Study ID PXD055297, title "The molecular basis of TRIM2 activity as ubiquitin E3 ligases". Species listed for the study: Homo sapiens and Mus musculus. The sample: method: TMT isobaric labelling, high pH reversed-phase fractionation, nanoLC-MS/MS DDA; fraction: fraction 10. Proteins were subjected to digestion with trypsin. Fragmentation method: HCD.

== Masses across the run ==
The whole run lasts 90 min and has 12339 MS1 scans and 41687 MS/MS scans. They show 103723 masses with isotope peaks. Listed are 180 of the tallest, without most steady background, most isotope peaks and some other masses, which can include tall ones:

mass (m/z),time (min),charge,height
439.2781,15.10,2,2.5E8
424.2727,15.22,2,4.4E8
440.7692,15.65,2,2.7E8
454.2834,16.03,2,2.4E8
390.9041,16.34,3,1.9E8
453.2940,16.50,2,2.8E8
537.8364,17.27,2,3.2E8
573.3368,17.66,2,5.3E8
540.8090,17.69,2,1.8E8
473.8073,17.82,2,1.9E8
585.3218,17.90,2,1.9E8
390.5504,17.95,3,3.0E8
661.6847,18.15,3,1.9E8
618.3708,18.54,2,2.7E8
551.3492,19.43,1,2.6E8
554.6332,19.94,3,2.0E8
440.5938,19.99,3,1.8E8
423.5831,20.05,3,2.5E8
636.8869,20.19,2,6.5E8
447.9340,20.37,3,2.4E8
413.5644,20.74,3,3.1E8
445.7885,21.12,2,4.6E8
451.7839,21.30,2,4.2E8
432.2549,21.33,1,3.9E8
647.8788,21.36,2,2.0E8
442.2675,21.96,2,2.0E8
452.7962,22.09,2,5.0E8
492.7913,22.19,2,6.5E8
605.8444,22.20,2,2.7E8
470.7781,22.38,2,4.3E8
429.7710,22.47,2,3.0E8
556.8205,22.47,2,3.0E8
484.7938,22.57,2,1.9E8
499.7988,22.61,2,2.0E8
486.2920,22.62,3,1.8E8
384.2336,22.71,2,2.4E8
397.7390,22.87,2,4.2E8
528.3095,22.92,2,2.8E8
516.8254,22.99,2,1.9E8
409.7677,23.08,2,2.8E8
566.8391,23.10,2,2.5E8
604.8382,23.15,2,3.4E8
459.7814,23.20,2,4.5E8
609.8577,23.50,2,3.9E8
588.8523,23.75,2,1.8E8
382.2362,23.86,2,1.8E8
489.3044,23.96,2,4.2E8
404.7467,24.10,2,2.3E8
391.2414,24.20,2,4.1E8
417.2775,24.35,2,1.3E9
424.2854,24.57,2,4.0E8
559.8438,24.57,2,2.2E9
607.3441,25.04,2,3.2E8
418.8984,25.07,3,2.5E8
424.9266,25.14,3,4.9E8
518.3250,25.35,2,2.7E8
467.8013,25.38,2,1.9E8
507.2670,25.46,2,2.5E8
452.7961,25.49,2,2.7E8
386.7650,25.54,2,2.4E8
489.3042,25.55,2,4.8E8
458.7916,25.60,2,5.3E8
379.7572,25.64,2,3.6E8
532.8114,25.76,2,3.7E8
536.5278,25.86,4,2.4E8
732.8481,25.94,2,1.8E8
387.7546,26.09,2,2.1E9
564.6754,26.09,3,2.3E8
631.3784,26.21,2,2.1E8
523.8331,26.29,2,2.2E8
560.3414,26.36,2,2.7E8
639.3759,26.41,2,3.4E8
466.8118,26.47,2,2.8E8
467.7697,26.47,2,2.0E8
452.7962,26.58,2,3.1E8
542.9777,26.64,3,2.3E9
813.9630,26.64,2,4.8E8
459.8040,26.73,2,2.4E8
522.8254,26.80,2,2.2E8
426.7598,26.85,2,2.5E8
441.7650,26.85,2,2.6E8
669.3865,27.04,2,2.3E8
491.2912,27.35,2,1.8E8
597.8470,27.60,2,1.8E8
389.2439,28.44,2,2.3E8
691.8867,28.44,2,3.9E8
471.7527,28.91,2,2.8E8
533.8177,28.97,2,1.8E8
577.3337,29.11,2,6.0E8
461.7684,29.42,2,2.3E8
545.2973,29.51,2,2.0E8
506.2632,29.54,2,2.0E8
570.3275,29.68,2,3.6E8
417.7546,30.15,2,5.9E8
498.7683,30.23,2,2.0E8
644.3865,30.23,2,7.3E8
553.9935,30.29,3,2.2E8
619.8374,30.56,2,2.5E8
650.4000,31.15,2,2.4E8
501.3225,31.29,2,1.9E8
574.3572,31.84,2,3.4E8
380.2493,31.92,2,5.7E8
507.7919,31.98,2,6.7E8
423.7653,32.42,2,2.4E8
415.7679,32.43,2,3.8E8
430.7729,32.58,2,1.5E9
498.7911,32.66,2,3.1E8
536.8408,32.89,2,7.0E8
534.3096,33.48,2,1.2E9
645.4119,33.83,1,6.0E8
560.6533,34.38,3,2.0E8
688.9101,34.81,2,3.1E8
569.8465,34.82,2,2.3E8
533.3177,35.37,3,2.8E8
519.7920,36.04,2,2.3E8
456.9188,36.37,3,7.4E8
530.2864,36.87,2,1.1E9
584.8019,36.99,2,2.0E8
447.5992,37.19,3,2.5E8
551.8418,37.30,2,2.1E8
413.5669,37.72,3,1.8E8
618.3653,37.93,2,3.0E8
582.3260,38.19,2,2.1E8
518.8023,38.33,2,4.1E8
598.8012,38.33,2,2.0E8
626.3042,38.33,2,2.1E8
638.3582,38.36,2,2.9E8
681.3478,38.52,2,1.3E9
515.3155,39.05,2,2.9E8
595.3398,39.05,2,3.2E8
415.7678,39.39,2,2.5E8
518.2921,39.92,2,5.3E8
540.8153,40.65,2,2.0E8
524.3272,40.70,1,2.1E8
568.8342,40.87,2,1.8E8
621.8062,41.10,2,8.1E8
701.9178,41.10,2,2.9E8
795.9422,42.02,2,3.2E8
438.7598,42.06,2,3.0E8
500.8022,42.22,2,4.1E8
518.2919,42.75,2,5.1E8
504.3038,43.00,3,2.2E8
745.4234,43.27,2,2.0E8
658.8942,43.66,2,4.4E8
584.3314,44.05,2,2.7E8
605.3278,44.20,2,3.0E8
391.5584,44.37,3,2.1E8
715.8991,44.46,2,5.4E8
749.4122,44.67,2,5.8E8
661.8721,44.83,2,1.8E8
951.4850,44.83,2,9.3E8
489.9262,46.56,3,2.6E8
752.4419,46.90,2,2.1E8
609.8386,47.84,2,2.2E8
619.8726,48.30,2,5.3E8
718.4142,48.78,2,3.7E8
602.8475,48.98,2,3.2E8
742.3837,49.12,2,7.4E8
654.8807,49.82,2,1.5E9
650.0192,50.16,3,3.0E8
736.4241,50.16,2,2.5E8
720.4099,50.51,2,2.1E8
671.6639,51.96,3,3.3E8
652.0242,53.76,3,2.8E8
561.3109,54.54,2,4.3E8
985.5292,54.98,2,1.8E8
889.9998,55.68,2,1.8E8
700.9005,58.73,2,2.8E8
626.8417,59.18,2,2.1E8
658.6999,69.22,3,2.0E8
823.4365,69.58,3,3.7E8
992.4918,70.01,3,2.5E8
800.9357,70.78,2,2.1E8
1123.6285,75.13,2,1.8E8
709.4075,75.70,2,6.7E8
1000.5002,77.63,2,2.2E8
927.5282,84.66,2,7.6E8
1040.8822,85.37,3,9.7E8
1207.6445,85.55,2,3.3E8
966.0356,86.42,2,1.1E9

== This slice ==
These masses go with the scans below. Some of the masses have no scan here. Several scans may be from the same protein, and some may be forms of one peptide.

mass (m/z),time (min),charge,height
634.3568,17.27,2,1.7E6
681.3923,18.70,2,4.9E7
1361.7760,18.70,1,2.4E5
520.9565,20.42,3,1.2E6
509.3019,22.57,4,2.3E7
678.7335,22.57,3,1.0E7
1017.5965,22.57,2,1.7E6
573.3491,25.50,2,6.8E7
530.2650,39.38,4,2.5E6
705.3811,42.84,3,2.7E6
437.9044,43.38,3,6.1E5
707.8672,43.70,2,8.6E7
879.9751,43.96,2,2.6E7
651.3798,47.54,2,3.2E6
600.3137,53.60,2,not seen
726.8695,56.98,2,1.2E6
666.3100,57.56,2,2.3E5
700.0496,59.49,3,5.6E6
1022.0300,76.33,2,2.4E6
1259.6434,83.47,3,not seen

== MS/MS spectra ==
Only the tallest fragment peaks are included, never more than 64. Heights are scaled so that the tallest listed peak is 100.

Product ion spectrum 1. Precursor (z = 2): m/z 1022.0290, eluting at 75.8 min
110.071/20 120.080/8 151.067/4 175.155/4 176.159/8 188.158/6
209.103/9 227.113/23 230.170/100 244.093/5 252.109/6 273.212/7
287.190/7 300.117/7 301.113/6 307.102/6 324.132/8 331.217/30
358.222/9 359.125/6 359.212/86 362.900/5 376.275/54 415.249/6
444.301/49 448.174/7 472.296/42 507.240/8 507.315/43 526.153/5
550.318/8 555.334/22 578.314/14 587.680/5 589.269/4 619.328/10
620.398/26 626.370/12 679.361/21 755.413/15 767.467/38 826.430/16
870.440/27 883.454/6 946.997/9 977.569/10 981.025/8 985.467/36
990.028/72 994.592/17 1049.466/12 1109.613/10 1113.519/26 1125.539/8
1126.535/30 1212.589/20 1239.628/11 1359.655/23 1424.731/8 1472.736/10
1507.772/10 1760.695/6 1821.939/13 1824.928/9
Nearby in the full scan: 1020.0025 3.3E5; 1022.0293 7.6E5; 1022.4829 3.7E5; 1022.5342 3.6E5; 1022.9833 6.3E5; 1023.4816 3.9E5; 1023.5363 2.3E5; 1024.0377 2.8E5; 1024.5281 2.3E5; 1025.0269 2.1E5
Fragment matches:
y1: 376.275
y2: 507.315
y3: 620.398
y4: 767.467
y6: 994.592
y7: 1109.613
y10: 1424.731
b1: 359.212
b2: 472.296
b3: 619.328
b7: 1049.466
y6-NH3: 977.569
y11-CH4SO: 1507.772
b3-CH4SO: 555.334
b4-CH4SO: 626.370
b5-CH4SO: 755.413
b6-CH4SO: 870.440
b7-CH4SO: 985.467
b8-CH4SO: 1113.519
b9-CH4SO: 1212.589
b10-CH4SO: 1359.655
b11-CH4SO: 1472.736
a1: 331.217
a2: 444.301
precursor-CH4SO²⁺: 990.028
imm. F: 120.080
intact tag: 230.170
Top candidate: [+229.1629]-EIM[+15.9949]AEDDQVFLMK[+229.1629]
Confidence: 0.99
Source protein: Cytoplasmic dynein 1 light intermediate chain 1 (Dync1li1, Q8R1Q8)

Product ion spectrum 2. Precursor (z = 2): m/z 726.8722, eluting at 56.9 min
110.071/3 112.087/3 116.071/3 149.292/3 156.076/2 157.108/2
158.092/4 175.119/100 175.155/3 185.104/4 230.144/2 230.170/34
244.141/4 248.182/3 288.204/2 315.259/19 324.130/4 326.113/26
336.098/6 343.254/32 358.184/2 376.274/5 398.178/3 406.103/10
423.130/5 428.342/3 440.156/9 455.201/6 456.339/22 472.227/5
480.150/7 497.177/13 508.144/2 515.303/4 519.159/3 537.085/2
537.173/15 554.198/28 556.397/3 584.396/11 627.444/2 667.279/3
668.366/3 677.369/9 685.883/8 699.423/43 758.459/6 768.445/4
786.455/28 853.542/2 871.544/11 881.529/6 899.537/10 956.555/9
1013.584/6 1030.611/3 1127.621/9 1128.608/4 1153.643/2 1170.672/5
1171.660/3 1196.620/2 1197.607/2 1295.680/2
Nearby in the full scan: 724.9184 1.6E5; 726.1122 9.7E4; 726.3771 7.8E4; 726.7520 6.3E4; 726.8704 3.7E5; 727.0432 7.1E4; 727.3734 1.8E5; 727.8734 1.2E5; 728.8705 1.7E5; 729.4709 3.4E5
Fragment matches:
y1: 175.119
y2: 326.113
y3: 440.156
y4: 497.177
y5: 554.198
y6: 667.279
b1: 343.254
b2: 456.339
b3: 584.396
b4: 699.423
b5: 786.455
b6: 899.537
b7: 956.555
b8: 1013.584
b9: 1127.621
y1-H2O: 157.108
y1-NH3: 158.092
y3-NH3: 423.130
y4-NH3: 480.150
y5-NH3: 537.173
b5-H2O: 768.445
b6-H2O: 881.529
a1: 315.259
a2: 428.342
a3: 556.397
a5: 758.459
a6: 871.544
imm. R-NH3: 112.087
intact tag: 230.170
Top candidate: [+229.1629]-ILQDSLGGNC[+47.9847]R
Confidence: 0.90
Source protein: Kinesin-1 heavy chain (Kif5b, Q61768) (or a close relative)

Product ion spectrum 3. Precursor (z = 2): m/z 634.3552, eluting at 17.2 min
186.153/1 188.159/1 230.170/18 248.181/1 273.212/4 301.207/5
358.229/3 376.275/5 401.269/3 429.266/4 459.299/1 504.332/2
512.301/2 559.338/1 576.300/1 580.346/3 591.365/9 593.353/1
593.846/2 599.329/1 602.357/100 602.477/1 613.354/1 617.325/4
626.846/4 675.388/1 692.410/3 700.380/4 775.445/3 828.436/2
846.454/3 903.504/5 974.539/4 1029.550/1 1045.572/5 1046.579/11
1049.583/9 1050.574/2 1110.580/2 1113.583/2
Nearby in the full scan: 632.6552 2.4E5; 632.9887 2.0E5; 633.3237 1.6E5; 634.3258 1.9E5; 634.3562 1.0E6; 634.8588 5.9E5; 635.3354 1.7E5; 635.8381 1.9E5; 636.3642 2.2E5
Fragment matches:
y1: 376.275
y2: 504.332
y3: 591.365
y4: 692.410
b1: 301.207
b2: 358.229
b3: 429.266
b4: 576.300
y4-NH3: 675.388
y5-CH4SO: 775.445
y7-CH4SO: 903.504
b4-CH4SO: 512.301
b5-CH4SO: 613.354
b6-CH4SO: 700.380
b7-CH4SO: 828.436
a1: 273.212
a3: 401.269
precursor-CH4SO²⁺: 602.357
intact tag: 230.170
Top candidate: [+229.1629]-AGAM[+15.9949]TSQK[+229.1629]
Confidence: 0.99
Source protein: Alkaline phosphatase, tissue-nonspecific isozyme (Alpl, P09242)

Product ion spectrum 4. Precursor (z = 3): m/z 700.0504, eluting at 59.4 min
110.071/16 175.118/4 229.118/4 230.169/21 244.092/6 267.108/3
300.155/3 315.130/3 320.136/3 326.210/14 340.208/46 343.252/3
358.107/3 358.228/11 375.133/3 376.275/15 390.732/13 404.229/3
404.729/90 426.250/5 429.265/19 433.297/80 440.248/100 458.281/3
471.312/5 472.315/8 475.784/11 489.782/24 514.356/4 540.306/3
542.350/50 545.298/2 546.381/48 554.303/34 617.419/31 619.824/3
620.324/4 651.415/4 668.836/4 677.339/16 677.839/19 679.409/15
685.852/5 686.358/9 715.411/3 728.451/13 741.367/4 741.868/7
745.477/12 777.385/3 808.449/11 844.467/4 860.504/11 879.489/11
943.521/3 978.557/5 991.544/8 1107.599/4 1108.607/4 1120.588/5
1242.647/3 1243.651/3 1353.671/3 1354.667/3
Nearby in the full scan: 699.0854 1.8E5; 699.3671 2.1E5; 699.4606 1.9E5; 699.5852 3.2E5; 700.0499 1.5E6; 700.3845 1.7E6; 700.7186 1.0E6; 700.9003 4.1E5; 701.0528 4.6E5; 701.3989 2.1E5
Fragment matches:
y1: 376.275
y2: 433.297
y3: 546.381
y4: 617.419
y5: 745.477
y6: 860.504
y7: 991.544
y8: 1120.588
b1: 358.228
b2: 429.265
b3: 542.350
b4: 679.409
b4²⁺: 340.208
b5: 808.449
b5²⁺: 404.729
b6: 879.489
b6²⁺: 440.248
b7: 978.557
b7²⁺: 489.782
b8: 1107.599
b8²⁺: 554.303
b9²⁺: 619.824
b10: 1353.671
b10²⁺: 677.339
b11²⁺: 741.367
y5-NH3: 728.451
b8-H2O²⁺: 545.298
a3: 514.356
a4: 651.415
int. VE: 229.118
int. DQ: 244.092
int. HE: 267.108
int. EAV: 300.155
int. DQA: 315.130
int. MDQ: 375.133
imm. H: 110.071
intact tag: 230.169
b10²⁺ isotope: 677.839
b11²⁺ isotope: 741.868
b8 isotope: 1108.607
b10 isotope: 1354.667
Top candidate: [+229.1629]-QALHEAVEMDQAIGK[+229.1629]
Confidence: 0.99
Source protein: Alkaline phosphatase, tissue-nonspecific isozyme (Alpl, P09242)

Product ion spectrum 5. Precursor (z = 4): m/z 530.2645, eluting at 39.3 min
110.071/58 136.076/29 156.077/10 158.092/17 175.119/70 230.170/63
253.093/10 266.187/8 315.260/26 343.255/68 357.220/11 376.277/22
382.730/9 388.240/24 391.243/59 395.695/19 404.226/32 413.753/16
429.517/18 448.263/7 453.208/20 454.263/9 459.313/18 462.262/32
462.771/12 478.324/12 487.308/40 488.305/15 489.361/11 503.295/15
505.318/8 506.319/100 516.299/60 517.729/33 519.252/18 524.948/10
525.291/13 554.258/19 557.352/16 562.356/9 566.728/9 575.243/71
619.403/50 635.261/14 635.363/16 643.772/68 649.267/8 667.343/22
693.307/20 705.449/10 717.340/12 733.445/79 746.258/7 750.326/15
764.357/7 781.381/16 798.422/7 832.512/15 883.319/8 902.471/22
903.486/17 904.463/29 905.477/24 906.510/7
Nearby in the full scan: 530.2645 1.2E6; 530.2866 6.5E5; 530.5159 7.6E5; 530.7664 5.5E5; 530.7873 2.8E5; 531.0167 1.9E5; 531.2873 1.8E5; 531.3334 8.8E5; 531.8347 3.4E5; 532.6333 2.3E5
Fragment matches:
y1: 175.119
y3: 404.226
y4: 519.252
y6²⁺: 395.695
y7²⁺: 453.208
y8²⁺: 517.729
y9²⁺: 575.243
y10²⁺: 643.772
y10³⁺: 429.517
y11²⁺: 693.307
y12²⁺: 750.326
b1: 343.255
b2: 506.319
b3: 619.403
b4: 733.445
b5: 832.512
y1-NH3: 158.092
y9-NH3²⁺: 566.728
y10-NH3²⁺: 635.261
b2-H2O: 488.305
a1: 315.260
a2: 478.324
a4: 705.449
int. HD: 253.093
imm. H: 110.071
imm. Y: 136.076
intact tag: 230.170
Top candidate: [+229.1629]-LYLNVHDEDRDDQTR
Confidence: 0.99
Source protein: Cytoplasmic dynein 1 light intermediate chain 1 (Dync1li1, Q8R1Q8)

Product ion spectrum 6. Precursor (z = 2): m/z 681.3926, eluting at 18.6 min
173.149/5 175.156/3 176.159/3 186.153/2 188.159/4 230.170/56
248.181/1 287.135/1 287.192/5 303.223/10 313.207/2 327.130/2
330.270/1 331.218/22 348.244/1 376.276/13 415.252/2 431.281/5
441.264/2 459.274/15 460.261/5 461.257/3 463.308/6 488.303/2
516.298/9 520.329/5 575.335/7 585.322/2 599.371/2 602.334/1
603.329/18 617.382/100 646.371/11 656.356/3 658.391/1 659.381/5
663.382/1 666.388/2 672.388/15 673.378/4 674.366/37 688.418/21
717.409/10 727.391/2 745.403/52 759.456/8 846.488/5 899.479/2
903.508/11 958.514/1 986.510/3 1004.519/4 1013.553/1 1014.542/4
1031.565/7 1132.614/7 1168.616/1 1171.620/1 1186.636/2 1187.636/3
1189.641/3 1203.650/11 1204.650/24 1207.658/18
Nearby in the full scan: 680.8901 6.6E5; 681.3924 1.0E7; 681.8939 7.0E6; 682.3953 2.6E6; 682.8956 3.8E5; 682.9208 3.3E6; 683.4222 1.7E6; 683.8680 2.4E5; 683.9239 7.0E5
Fragment matches:
y1: 376.276
y2: 463.308
y3: 520.329
y4: 617.382
y5: 688.418
y6: 759.456
y7: 846.488
y8: 903.508
y9: 1031.565
b1: 331.218
b2: 459.274
b3: 516.298
b4: 603.329
b5: 674.366
b6: 745.403
b8: 899.479
b9: 986.510
y4-H2O: 599.371
y9-H2O: 1013.553
y9-NH3: 1014.542
b2-H2O: 441.264
b4-H2O: 585.322
b5-H2O: 656.356
b6-H2O: 727.391
a1: 303.223
a2: 431.281
a3: 488.303
a4: 575.335
a5: 646.371
a6: 717.409
a9: 958.514
precursor-H2O²⁺: 672.388
int. GSAA: 287.135
intact tag: 230.170
Top candidate: [+229.1629]-TQGSAAPGSK[+229.1629]
Confidence: 0.99
Source protein: Transmembrane protein 41B (Tmem41b, Q8K1A5)

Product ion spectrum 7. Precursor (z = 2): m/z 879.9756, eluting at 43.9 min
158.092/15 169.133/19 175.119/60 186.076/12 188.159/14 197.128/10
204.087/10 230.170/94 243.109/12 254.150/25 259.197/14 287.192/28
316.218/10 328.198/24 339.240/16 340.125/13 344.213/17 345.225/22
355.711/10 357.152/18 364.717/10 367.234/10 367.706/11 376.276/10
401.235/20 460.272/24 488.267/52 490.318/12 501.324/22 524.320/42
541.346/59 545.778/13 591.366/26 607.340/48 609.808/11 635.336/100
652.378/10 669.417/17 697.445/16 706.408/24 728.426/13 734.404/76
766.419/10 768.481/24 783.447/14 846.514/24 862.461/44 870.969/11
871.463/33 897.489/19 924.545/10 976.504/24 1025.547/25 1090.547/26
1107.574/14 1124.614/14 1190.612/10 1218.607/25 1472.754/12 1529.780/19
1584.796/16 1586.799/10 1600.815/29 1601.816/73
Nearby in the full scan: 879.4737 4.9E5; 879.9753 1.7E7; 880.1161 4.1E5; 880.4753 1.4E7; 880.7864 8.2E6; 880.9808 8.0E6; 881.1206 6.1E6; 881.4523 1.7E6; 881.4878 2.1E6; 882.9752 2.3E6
Fragment matches:
y1: 175.119
y3: 345.225
y5: 541.346
y7: 783.447
y8: 897.489
y9: 1025.547
y10: 1124.614
y14: 1472.754
b1: 287.192
b2: 344.213
b3: 401.235
b4: 488.267
b5: 635.336
b6: 734.404
b7: 862.461
b8: 976.504
b9: 1090.547
b10: 1218.607
y1-NH3: 158.092
y3-NH3: 328.198
y5-NH3: 524.320
y6-NH3: 652.378
y7-NH3: 766.419
a1: 259.197
a2: 316.218
a4: 460.272
a5: 607.340
a6: 706.408
a10: 1190.612
precursor-H2O²⁺: 870.969
precursor-NH3²⁺: 871.463
int. PV-CO: 169.133
int. PV: 197.128
int. QN: 243.109
int. PVG: 254.150
int. QNN: 357.152
int. PVGL: 367.234
intact tag: 230.170
Top candidate: [+229.1629]-GGGSFVQNNQPVGLR
Confidence: 0.99
Source protein: Kinesin-1 heavy chain (Kif5b, Q61768)

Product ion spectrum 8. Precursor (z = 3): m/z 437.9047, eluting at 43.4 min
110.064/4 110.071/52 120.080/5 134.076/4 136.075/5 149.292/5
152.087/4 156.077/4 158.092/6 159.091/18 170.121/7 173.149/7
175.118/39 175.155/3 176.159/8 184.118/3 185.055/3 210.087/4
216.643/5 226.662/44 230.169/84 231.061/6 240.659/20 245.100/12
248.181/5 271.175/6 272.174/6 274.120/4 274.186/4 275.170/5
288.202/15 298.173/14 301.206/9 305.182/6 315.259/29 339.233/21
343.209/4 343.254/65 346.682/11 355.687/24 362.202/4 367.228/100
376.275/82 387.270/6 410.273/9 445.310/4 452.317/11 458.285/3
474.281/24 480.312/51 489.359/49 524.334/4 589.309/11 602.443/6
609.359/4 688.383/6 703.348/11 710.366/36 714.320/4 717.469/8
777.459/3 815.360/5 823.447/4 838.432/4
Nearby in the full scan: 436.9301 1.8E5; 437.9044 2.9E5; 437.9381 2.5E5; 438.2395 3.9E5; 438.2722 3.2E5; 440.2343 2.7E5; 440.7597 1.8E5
Fragment matches:
y1: 175.118
y2: 288.202
y3: 474.281
y4: 589.309
y5: 703.348
b1: 343.254
b2: 480.312
b2²⁺: 240.659
b3: 609.359
b3²⁺: 305.182
b4²⁺: 362.202
b5: 838.432
y1-NH3: 158.092
y2-NH3: 271.175
y6-NH3: 815.360
a1: 315.259
a2: 452.317
imm. H: 110.071
imm. W: 159.091
intact tag: 230.169
Top candidate: [+229.1629]-LHENDWIR
Confidence: 0.99
Source protein: Proto-oncogene tyrosine-protein kinase receptor Ret (Ret, P35546)

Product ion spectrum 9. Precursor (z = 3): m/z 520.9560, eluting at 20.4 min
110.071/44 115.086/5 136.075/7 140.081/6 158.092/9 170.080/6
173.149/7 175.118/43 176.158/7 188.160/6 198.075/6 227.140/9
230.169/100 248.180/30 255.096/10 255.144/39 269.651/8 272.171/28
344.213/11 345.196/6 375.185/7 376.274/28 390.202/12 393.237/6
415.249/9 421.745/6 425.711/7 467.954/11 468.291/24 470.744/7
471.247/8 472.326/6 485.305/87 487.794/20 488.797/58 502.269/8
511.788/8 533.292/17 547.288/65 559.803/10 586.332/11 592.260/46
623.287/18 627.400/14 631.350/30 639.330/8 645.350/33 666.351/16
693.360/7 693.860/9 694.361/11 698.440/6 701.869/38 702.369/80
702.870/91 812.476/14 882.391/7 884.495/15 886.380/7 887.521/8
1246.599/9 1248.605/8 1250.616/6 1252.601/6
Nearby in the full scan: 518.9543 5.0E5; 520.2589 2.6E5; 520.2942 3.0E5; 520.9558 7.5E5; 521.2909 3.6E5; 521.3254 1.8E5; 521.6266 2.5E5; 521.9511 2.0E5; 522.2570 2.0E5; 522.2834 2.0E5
Fragment matches:
y1: 175.118
y2: 272.171
y4: 468.291
y7²⁺: 485.305
y9²⁺: 586.332
b1: 390.202
b3: 592.260
b6²⁺: 547.288
b8²⁺: 645.350
y1-NH3: 158.092
y2-NH3: 255.144
intact tag: 230.169
Top candidate: [+229.1629]-C[+57.0215]SDGSK[+229.1629]PVPR
Confidence: 0.95
Source protein: Group XIIA secretory phospholipase A2 (Pla2g12a, Q9EPR2)

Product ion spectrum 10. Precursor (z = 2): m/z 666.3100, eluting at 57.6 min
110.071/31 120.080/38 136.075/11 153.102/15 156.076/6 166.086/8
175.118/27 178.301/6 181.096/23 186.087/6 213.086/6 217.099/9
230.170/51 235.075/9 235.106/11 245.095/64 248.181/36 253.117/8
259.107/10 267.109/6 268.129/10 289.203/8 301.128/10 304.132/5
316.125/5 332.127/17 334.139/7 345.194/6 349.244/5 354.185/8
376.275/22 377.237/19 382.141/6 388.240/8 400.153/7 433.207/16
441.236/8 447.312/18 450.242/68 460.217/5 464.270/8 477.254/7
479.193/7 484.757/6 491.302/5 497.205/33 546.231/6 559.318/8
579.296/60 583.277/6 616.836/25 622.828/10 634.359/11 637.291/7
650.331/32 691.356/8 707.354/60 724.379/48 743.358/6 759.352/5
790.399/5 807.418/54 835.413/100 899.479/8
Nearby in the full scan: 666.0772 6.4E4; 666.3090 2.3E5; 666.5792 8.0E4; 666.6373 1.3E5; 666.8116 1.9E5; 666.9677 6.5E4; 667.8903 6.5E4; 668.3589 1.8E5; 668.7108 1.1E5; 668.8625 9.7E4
Fragment matches:
y1: 166.086
y2: 253.117
y3: 400.153
y4: 497.205
b1: 377.237
b2: 464.270
b3: 579.296
b4: 650.331
b5: 707.354
b6: 835.413
y2-H2O: 235.106
y3-H2O: 382.141
y4-CH4SO: 433.207
y4-H2O: 479.193
a1: 349.244
a6: 807.418
int. PM[+15.9949]S: 332.127
imm. F: 120.080
intact tag: 230.170
Top candidate: [+229.1629]-FSDAGQPM[+15.9949]SF
Confidence: 0.99
Source protein: Nucleosome assembly protein 1-like 1 (Nap1l1, P28656)

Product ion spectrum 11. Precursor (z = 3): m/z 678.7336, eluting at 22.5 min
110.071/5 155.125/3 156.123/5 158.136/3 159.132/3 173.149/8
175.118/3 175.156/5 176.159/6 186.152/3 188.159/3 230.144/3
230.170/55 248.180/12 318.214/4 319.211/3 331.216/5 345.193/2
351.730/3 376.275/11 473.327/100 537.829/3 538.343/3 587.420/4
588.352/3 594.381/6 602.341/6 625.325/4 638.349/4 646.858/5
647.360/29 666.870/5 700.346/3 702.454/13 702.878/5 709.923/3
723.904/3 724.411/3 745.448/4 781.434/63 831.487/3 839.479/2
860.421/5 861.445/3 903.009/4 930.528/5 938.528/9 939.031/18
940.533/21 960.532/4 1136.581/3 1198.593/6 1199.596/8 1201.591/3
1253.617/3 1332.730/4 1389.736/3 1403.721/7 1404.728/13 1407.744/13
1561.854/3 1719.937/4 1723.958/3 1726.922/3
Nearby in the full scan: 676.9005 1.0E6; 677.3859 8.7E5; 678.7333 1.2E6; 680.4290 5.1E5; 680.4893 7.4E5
Fragment matches:
y1: 376.275
y2: 473.327
y3: 588.352
y5²⁺: 537.829
y6²⁺: 602.341
y7: 1332.730
y7²⁺: 666.870
b1: 587.420
b2: 702.454
b2²⁺: 351.730
b3: 831.487
b4: 960.532
b7: 1561.854
b7²⁺: 781.434
intact tag: 230.170
Top candidate: [+229.1629]-K[+229.1629]DEEK[+229.1629]EDPK[+229.1629]
Confidence: 0.99
Source protein: Nucleosome assembly protein 1-like 1 (Nap1l1, P28656)

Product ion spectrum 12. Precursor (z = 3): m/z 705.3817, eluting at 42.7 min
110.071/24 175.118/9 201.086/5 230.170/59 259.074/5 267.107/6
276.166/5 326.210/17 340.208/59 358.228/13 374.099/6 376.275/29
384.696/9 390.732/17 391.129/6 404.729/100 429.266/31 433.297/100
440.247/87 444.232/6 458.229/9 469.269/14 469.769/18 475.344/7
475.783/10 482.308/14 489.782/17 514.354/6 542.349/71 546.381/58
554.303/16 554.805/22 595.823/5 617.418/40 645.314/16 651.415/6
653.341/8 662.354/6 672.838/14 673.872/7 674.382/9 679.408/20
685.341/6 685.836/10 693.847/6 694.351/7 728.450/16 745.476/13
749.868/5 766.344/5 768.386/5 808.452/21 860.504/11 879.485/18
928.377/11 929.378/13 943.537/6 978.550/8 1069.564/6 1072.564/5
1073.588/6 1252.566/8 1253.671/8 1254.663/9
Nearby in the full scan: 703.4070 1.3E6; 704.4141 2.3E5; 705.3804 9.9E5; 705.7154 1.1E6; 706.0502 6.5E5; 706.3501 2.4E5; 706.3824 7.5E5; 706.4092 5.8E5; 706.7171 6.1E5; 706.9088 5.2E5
Compared with scan 4, this peptide measures about 15.99 Da heavier. The peaks in common include scan 4's b7²⁺, b8²⁺, y1, y2, y3, y4, y5 and y6.
Fragment matches:
y1: 376.275
y2: 433.297
y3: 546.381
y4: 617.418
y5: 745.476
y6: 860.504
b1: 358.228
b2: 429.266
b3: 542.349
b4: 679.408
b4²⁺: 340.208
b5: 808.452
b5²⁺: 404.729
b6: 879.485
b6²⁺: 440.247
b7: 978.550
b7²⁺: 489.782
b8²⁺: 554.303
y5-NH3: 728.450
y7-CH4SO: 943.537
a3: 514.354
a4: 651.415
int. EA: 201.086
int. HE: 267.107
int. M[+15.9949]DQ: 391.129
imm. H: 110.071
intact tag: 230.170
b8²⁺ isotope: 554.805
Top candidate: [+229.1629]-QALHEAVEM[+15.9949]DQAIGK[+229.1629]
Confidence: 0.99
Source protein: Alkaline phosphatase, tissue-nonspecific isozyme (Alpl, P09242)

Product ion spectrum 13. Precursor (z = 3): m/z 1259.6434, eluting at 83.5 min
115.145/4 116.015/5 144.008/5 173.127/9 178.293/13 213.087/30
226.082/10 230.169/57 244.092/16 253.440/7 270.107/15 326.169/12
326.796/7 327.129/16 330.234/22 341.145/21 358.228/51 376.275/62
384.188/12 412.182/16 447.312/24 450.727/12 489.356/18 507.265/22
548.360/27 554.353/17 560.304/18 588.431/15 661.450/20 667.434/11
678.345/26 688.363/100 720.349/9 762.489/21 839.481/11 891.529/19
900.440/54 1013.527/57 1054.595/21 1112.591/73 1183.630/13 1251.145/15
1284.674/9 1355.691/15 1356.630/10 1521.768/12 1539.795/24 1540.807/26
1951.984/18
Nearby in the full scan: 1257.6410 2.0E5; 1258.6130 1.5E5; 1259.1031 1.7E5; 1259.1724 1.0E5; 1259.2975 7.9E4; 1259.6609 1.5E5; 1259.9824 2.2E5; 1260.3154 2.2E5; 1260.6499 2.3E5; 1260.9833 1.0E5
Fragment matches:
y1: 376.275
y2: 447.312
y3: 548.360
y4: 661.450
y5: 762.489
y6: 891.529
y7: 1054.595
y8: 1183.630
y9: 1284.674
y12: 1539.795
b3: 560.304
b4: 688.363
b6: 900.440
b7: 1013.527
b8: 1112.591
b10: 1355.691
int. PD: 213.087
int. NE-H2O: 226.082
int. NE: 244.092
int. PDG: 270.107
int. PDL: 326.169
int. QPD: 341.145
int. AQPD: 412.182
intact tag: 230.169
y12 isotope: 1540.807
Top candidate: [+229.1629]-VC[+57.0215]AQPDLVNETVTGLPDGAAPTGTEYETLTAK[+229.1629]
Confidence: 0.99
Source protein: Kinesin-like protein KIF21B (Kif21b, Q9QXL1)

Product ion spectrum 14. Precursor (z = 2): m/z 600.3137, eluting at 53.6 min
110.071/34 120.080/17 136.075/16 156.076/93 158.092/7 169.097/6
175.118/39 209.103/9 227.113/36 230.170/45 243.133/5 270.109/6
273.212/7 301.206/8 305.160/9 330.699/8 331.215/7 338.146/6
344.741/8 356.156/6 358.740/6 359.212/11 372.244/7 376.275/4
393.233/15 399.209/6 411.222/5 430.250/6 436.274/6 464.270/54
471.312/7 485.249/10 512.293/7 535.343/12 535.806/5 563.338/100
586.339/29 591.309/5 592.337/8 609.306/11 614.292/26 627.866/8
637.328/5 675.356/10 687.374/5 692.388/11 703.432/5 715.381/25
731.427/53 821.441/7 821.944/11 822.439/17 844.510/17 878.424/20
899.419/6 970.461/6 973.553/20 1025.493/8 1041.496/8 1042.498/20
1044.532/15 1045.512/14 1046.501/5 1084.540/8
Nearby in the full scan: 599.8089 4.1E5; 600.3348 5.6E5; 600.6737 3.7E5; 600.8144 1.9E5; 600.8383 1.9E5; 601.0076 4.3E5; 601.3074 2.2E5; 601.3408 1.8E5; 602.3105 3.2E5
Fragment matches:
y1: 175.118
y3: 485.249
y4: 614.292
y7: 899.419
b1: 301.206
b2: 372.244
b3: 471.312
b4: 586.339
b5: 715.381
y1-NH3: 158.092
y2-NH3: 305.160
y5-H2O²⁺: 356.156
a1: 273.212
precursor-H2O²⁺: 591.309
imm. F: 120.080
imm. Y: 136.075
intact tag: 230.170
Top candidate: [+229.1629]-AAVDEYFR
Confidence: 0.99
Source protein: Histone-arginine methyltransferase CARM1 (Carm1, Q9WVG6)

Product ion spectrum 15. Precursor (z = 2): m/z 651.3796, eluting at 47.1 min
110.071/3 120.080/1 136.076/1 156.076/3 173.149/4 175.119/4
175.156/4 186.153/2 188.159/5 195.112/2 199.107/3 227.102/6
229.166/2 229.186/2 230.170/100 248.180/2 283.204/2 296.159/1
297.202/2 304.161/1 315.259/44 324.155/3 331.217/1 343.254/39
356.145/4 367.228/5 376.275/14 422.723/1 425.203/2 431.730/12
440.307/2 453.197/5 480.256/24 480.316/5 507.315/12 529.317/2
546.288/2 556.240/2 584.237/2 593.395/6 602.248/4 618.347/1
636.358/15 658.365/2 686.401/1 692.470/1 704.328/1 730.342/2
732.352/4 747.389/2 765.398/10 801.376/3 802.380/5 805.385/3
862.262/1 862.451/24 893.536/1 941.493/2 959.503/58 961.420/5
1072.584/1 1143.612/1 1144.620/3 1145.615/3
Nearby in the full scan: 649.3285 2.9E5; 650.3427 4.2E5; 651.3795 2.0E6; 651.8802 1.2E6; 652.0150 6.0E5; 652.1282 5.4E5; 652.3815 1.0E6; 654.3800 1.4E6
Fragment matches:
y1: 376.275
y2: 507.315
y3: 636.358
y4: 765.398
y5: 862.451
y5²⁺: 431.730
y6: 959.503
y6²⁺: 480.256
b1: 343.254
b2: 440.307
y3-H2O: 618.347
y4-H2O: 747.389
y5-H2O²⁺: 422.723
y6-H2O: 941.493
a1: 315.259
int. PP: 195.112
int. PE-CO: 199.107
int. PE: 227.102
int. PPE: 324.155
int. PEE: 356.145
int. PPEE: 453.197
int. PPEEM: 584.237
intact tag: 230.170
Top candidate: [+229.1629]-IPPEEMK[+229.1629]
Confidence: 0.99
Source protein: Cytoplasmic dynein 1 light intermediate chain 1 (Dync1li1, Q8R1Q8)

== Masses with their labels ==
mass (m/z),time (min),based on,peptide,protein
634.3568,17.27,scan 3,[+229.1629]-AGAM[+15.9949]TSQK[+229.1629],Alpl
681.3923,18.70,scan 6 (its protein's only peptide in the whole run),[+229.1629]-TQGSAAPGSK[+229.1629],Tmem41b (rests on one peptide)
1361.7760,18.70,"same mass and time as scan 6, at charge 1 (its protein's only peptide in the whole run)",[+229.1629]-TQGSAAPGSK[+229.1629],Tmem41b (rests on one peptide)
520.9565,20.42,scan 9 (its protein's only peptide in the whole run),[+229.1629]-C[+57.0215]SDGSK[+229.1629]PVPR,Pla2g12a (rests on one peptide)
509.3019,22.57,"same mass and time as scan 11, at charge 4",[+229.1629]-K[+229.1629]DEEK[+229.1629]EDPK[+229.1629],Nap1l1
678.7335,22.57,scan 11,[+229.1629]-K[+229.1629]DEEK[+229.1629]EDPK[+229.1629],Nap1l1
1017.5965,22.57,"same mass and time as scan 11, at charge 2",[+229.1629]-K[+229.1629]DEEK[+229.1629]EDPK[+229.1629],Nap1l1
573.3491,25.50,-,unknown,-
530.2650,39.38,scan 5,[+229.1629]-LYLNVHDEDRDDQTR,Dync1li1
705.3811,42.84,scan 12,[+229.1629]-QALHEAVEM[+15.9949]DQAIGK[+229.1629],Alpl
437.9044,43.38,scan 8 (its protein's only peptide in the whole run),[+229.1629]-LHENDWIR,Ret (rests on one peptide)
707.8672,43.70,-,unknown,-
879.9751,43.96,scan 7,[+229.1629]-GGGSFVQNNQPVGLR,Kif5b
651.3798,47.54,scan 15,[+229.1629]-IPPEEMK[+229.1629],Dync1li1
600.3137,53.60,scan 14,[+229.1629]-AAVDEYFR,Carm1
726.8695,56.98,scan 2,[+229.1629]-ILQDSLGGNC[+47.9847]R,Kif5b (or a close relative)
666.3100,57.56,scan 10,[+229.1629]-FSDAGQPM[+15.9949]SF,Nap1l1
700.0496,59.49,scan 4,[+229.1629]-QALHEAVEMDQAIGK[+229.1629],Alpl
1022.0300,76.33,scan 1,[+229.1629]-EIM[+15.9949]AEDDQVFLMK[+229.1629],Dync1li1
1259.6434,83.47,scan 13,[+229.1629]-VC[+57.0215]AQPDLVNETVTGLPDGAAPTGTEYETLTAK[+229.1629],Kif21b

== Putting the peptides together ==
- Scans 1, 5 and 15: 3 peptides of Cytoplasmic dynein 1 light intermediate chain 1 (Dync1li1, Q8R1Q8). These scans cover residues 102-116, 178-184 and 366-378 of its 523 residues.
- Scans 2 and 7: 2 peptides of Kinesin-1 heavy chain (Kif5b, Q61768). These scans cover residues 285-295 and 942-956 of its 963 residues. 1 of the peptides could also come from a close relative.
- Scans 3, 4 and 12: 2 peptides of Alkaline phosphatase, tissue-nonspecific isozyme (Alpl, P09242). These scans cover residues 347-369 of its 524 residues.
- Scans 10 and 11: 2 peptides of Nucleosome assembly protein 1-like 1 (Nap1l1, P28656). These scans cover residues 157-165 and 203-212 of its 391 residues.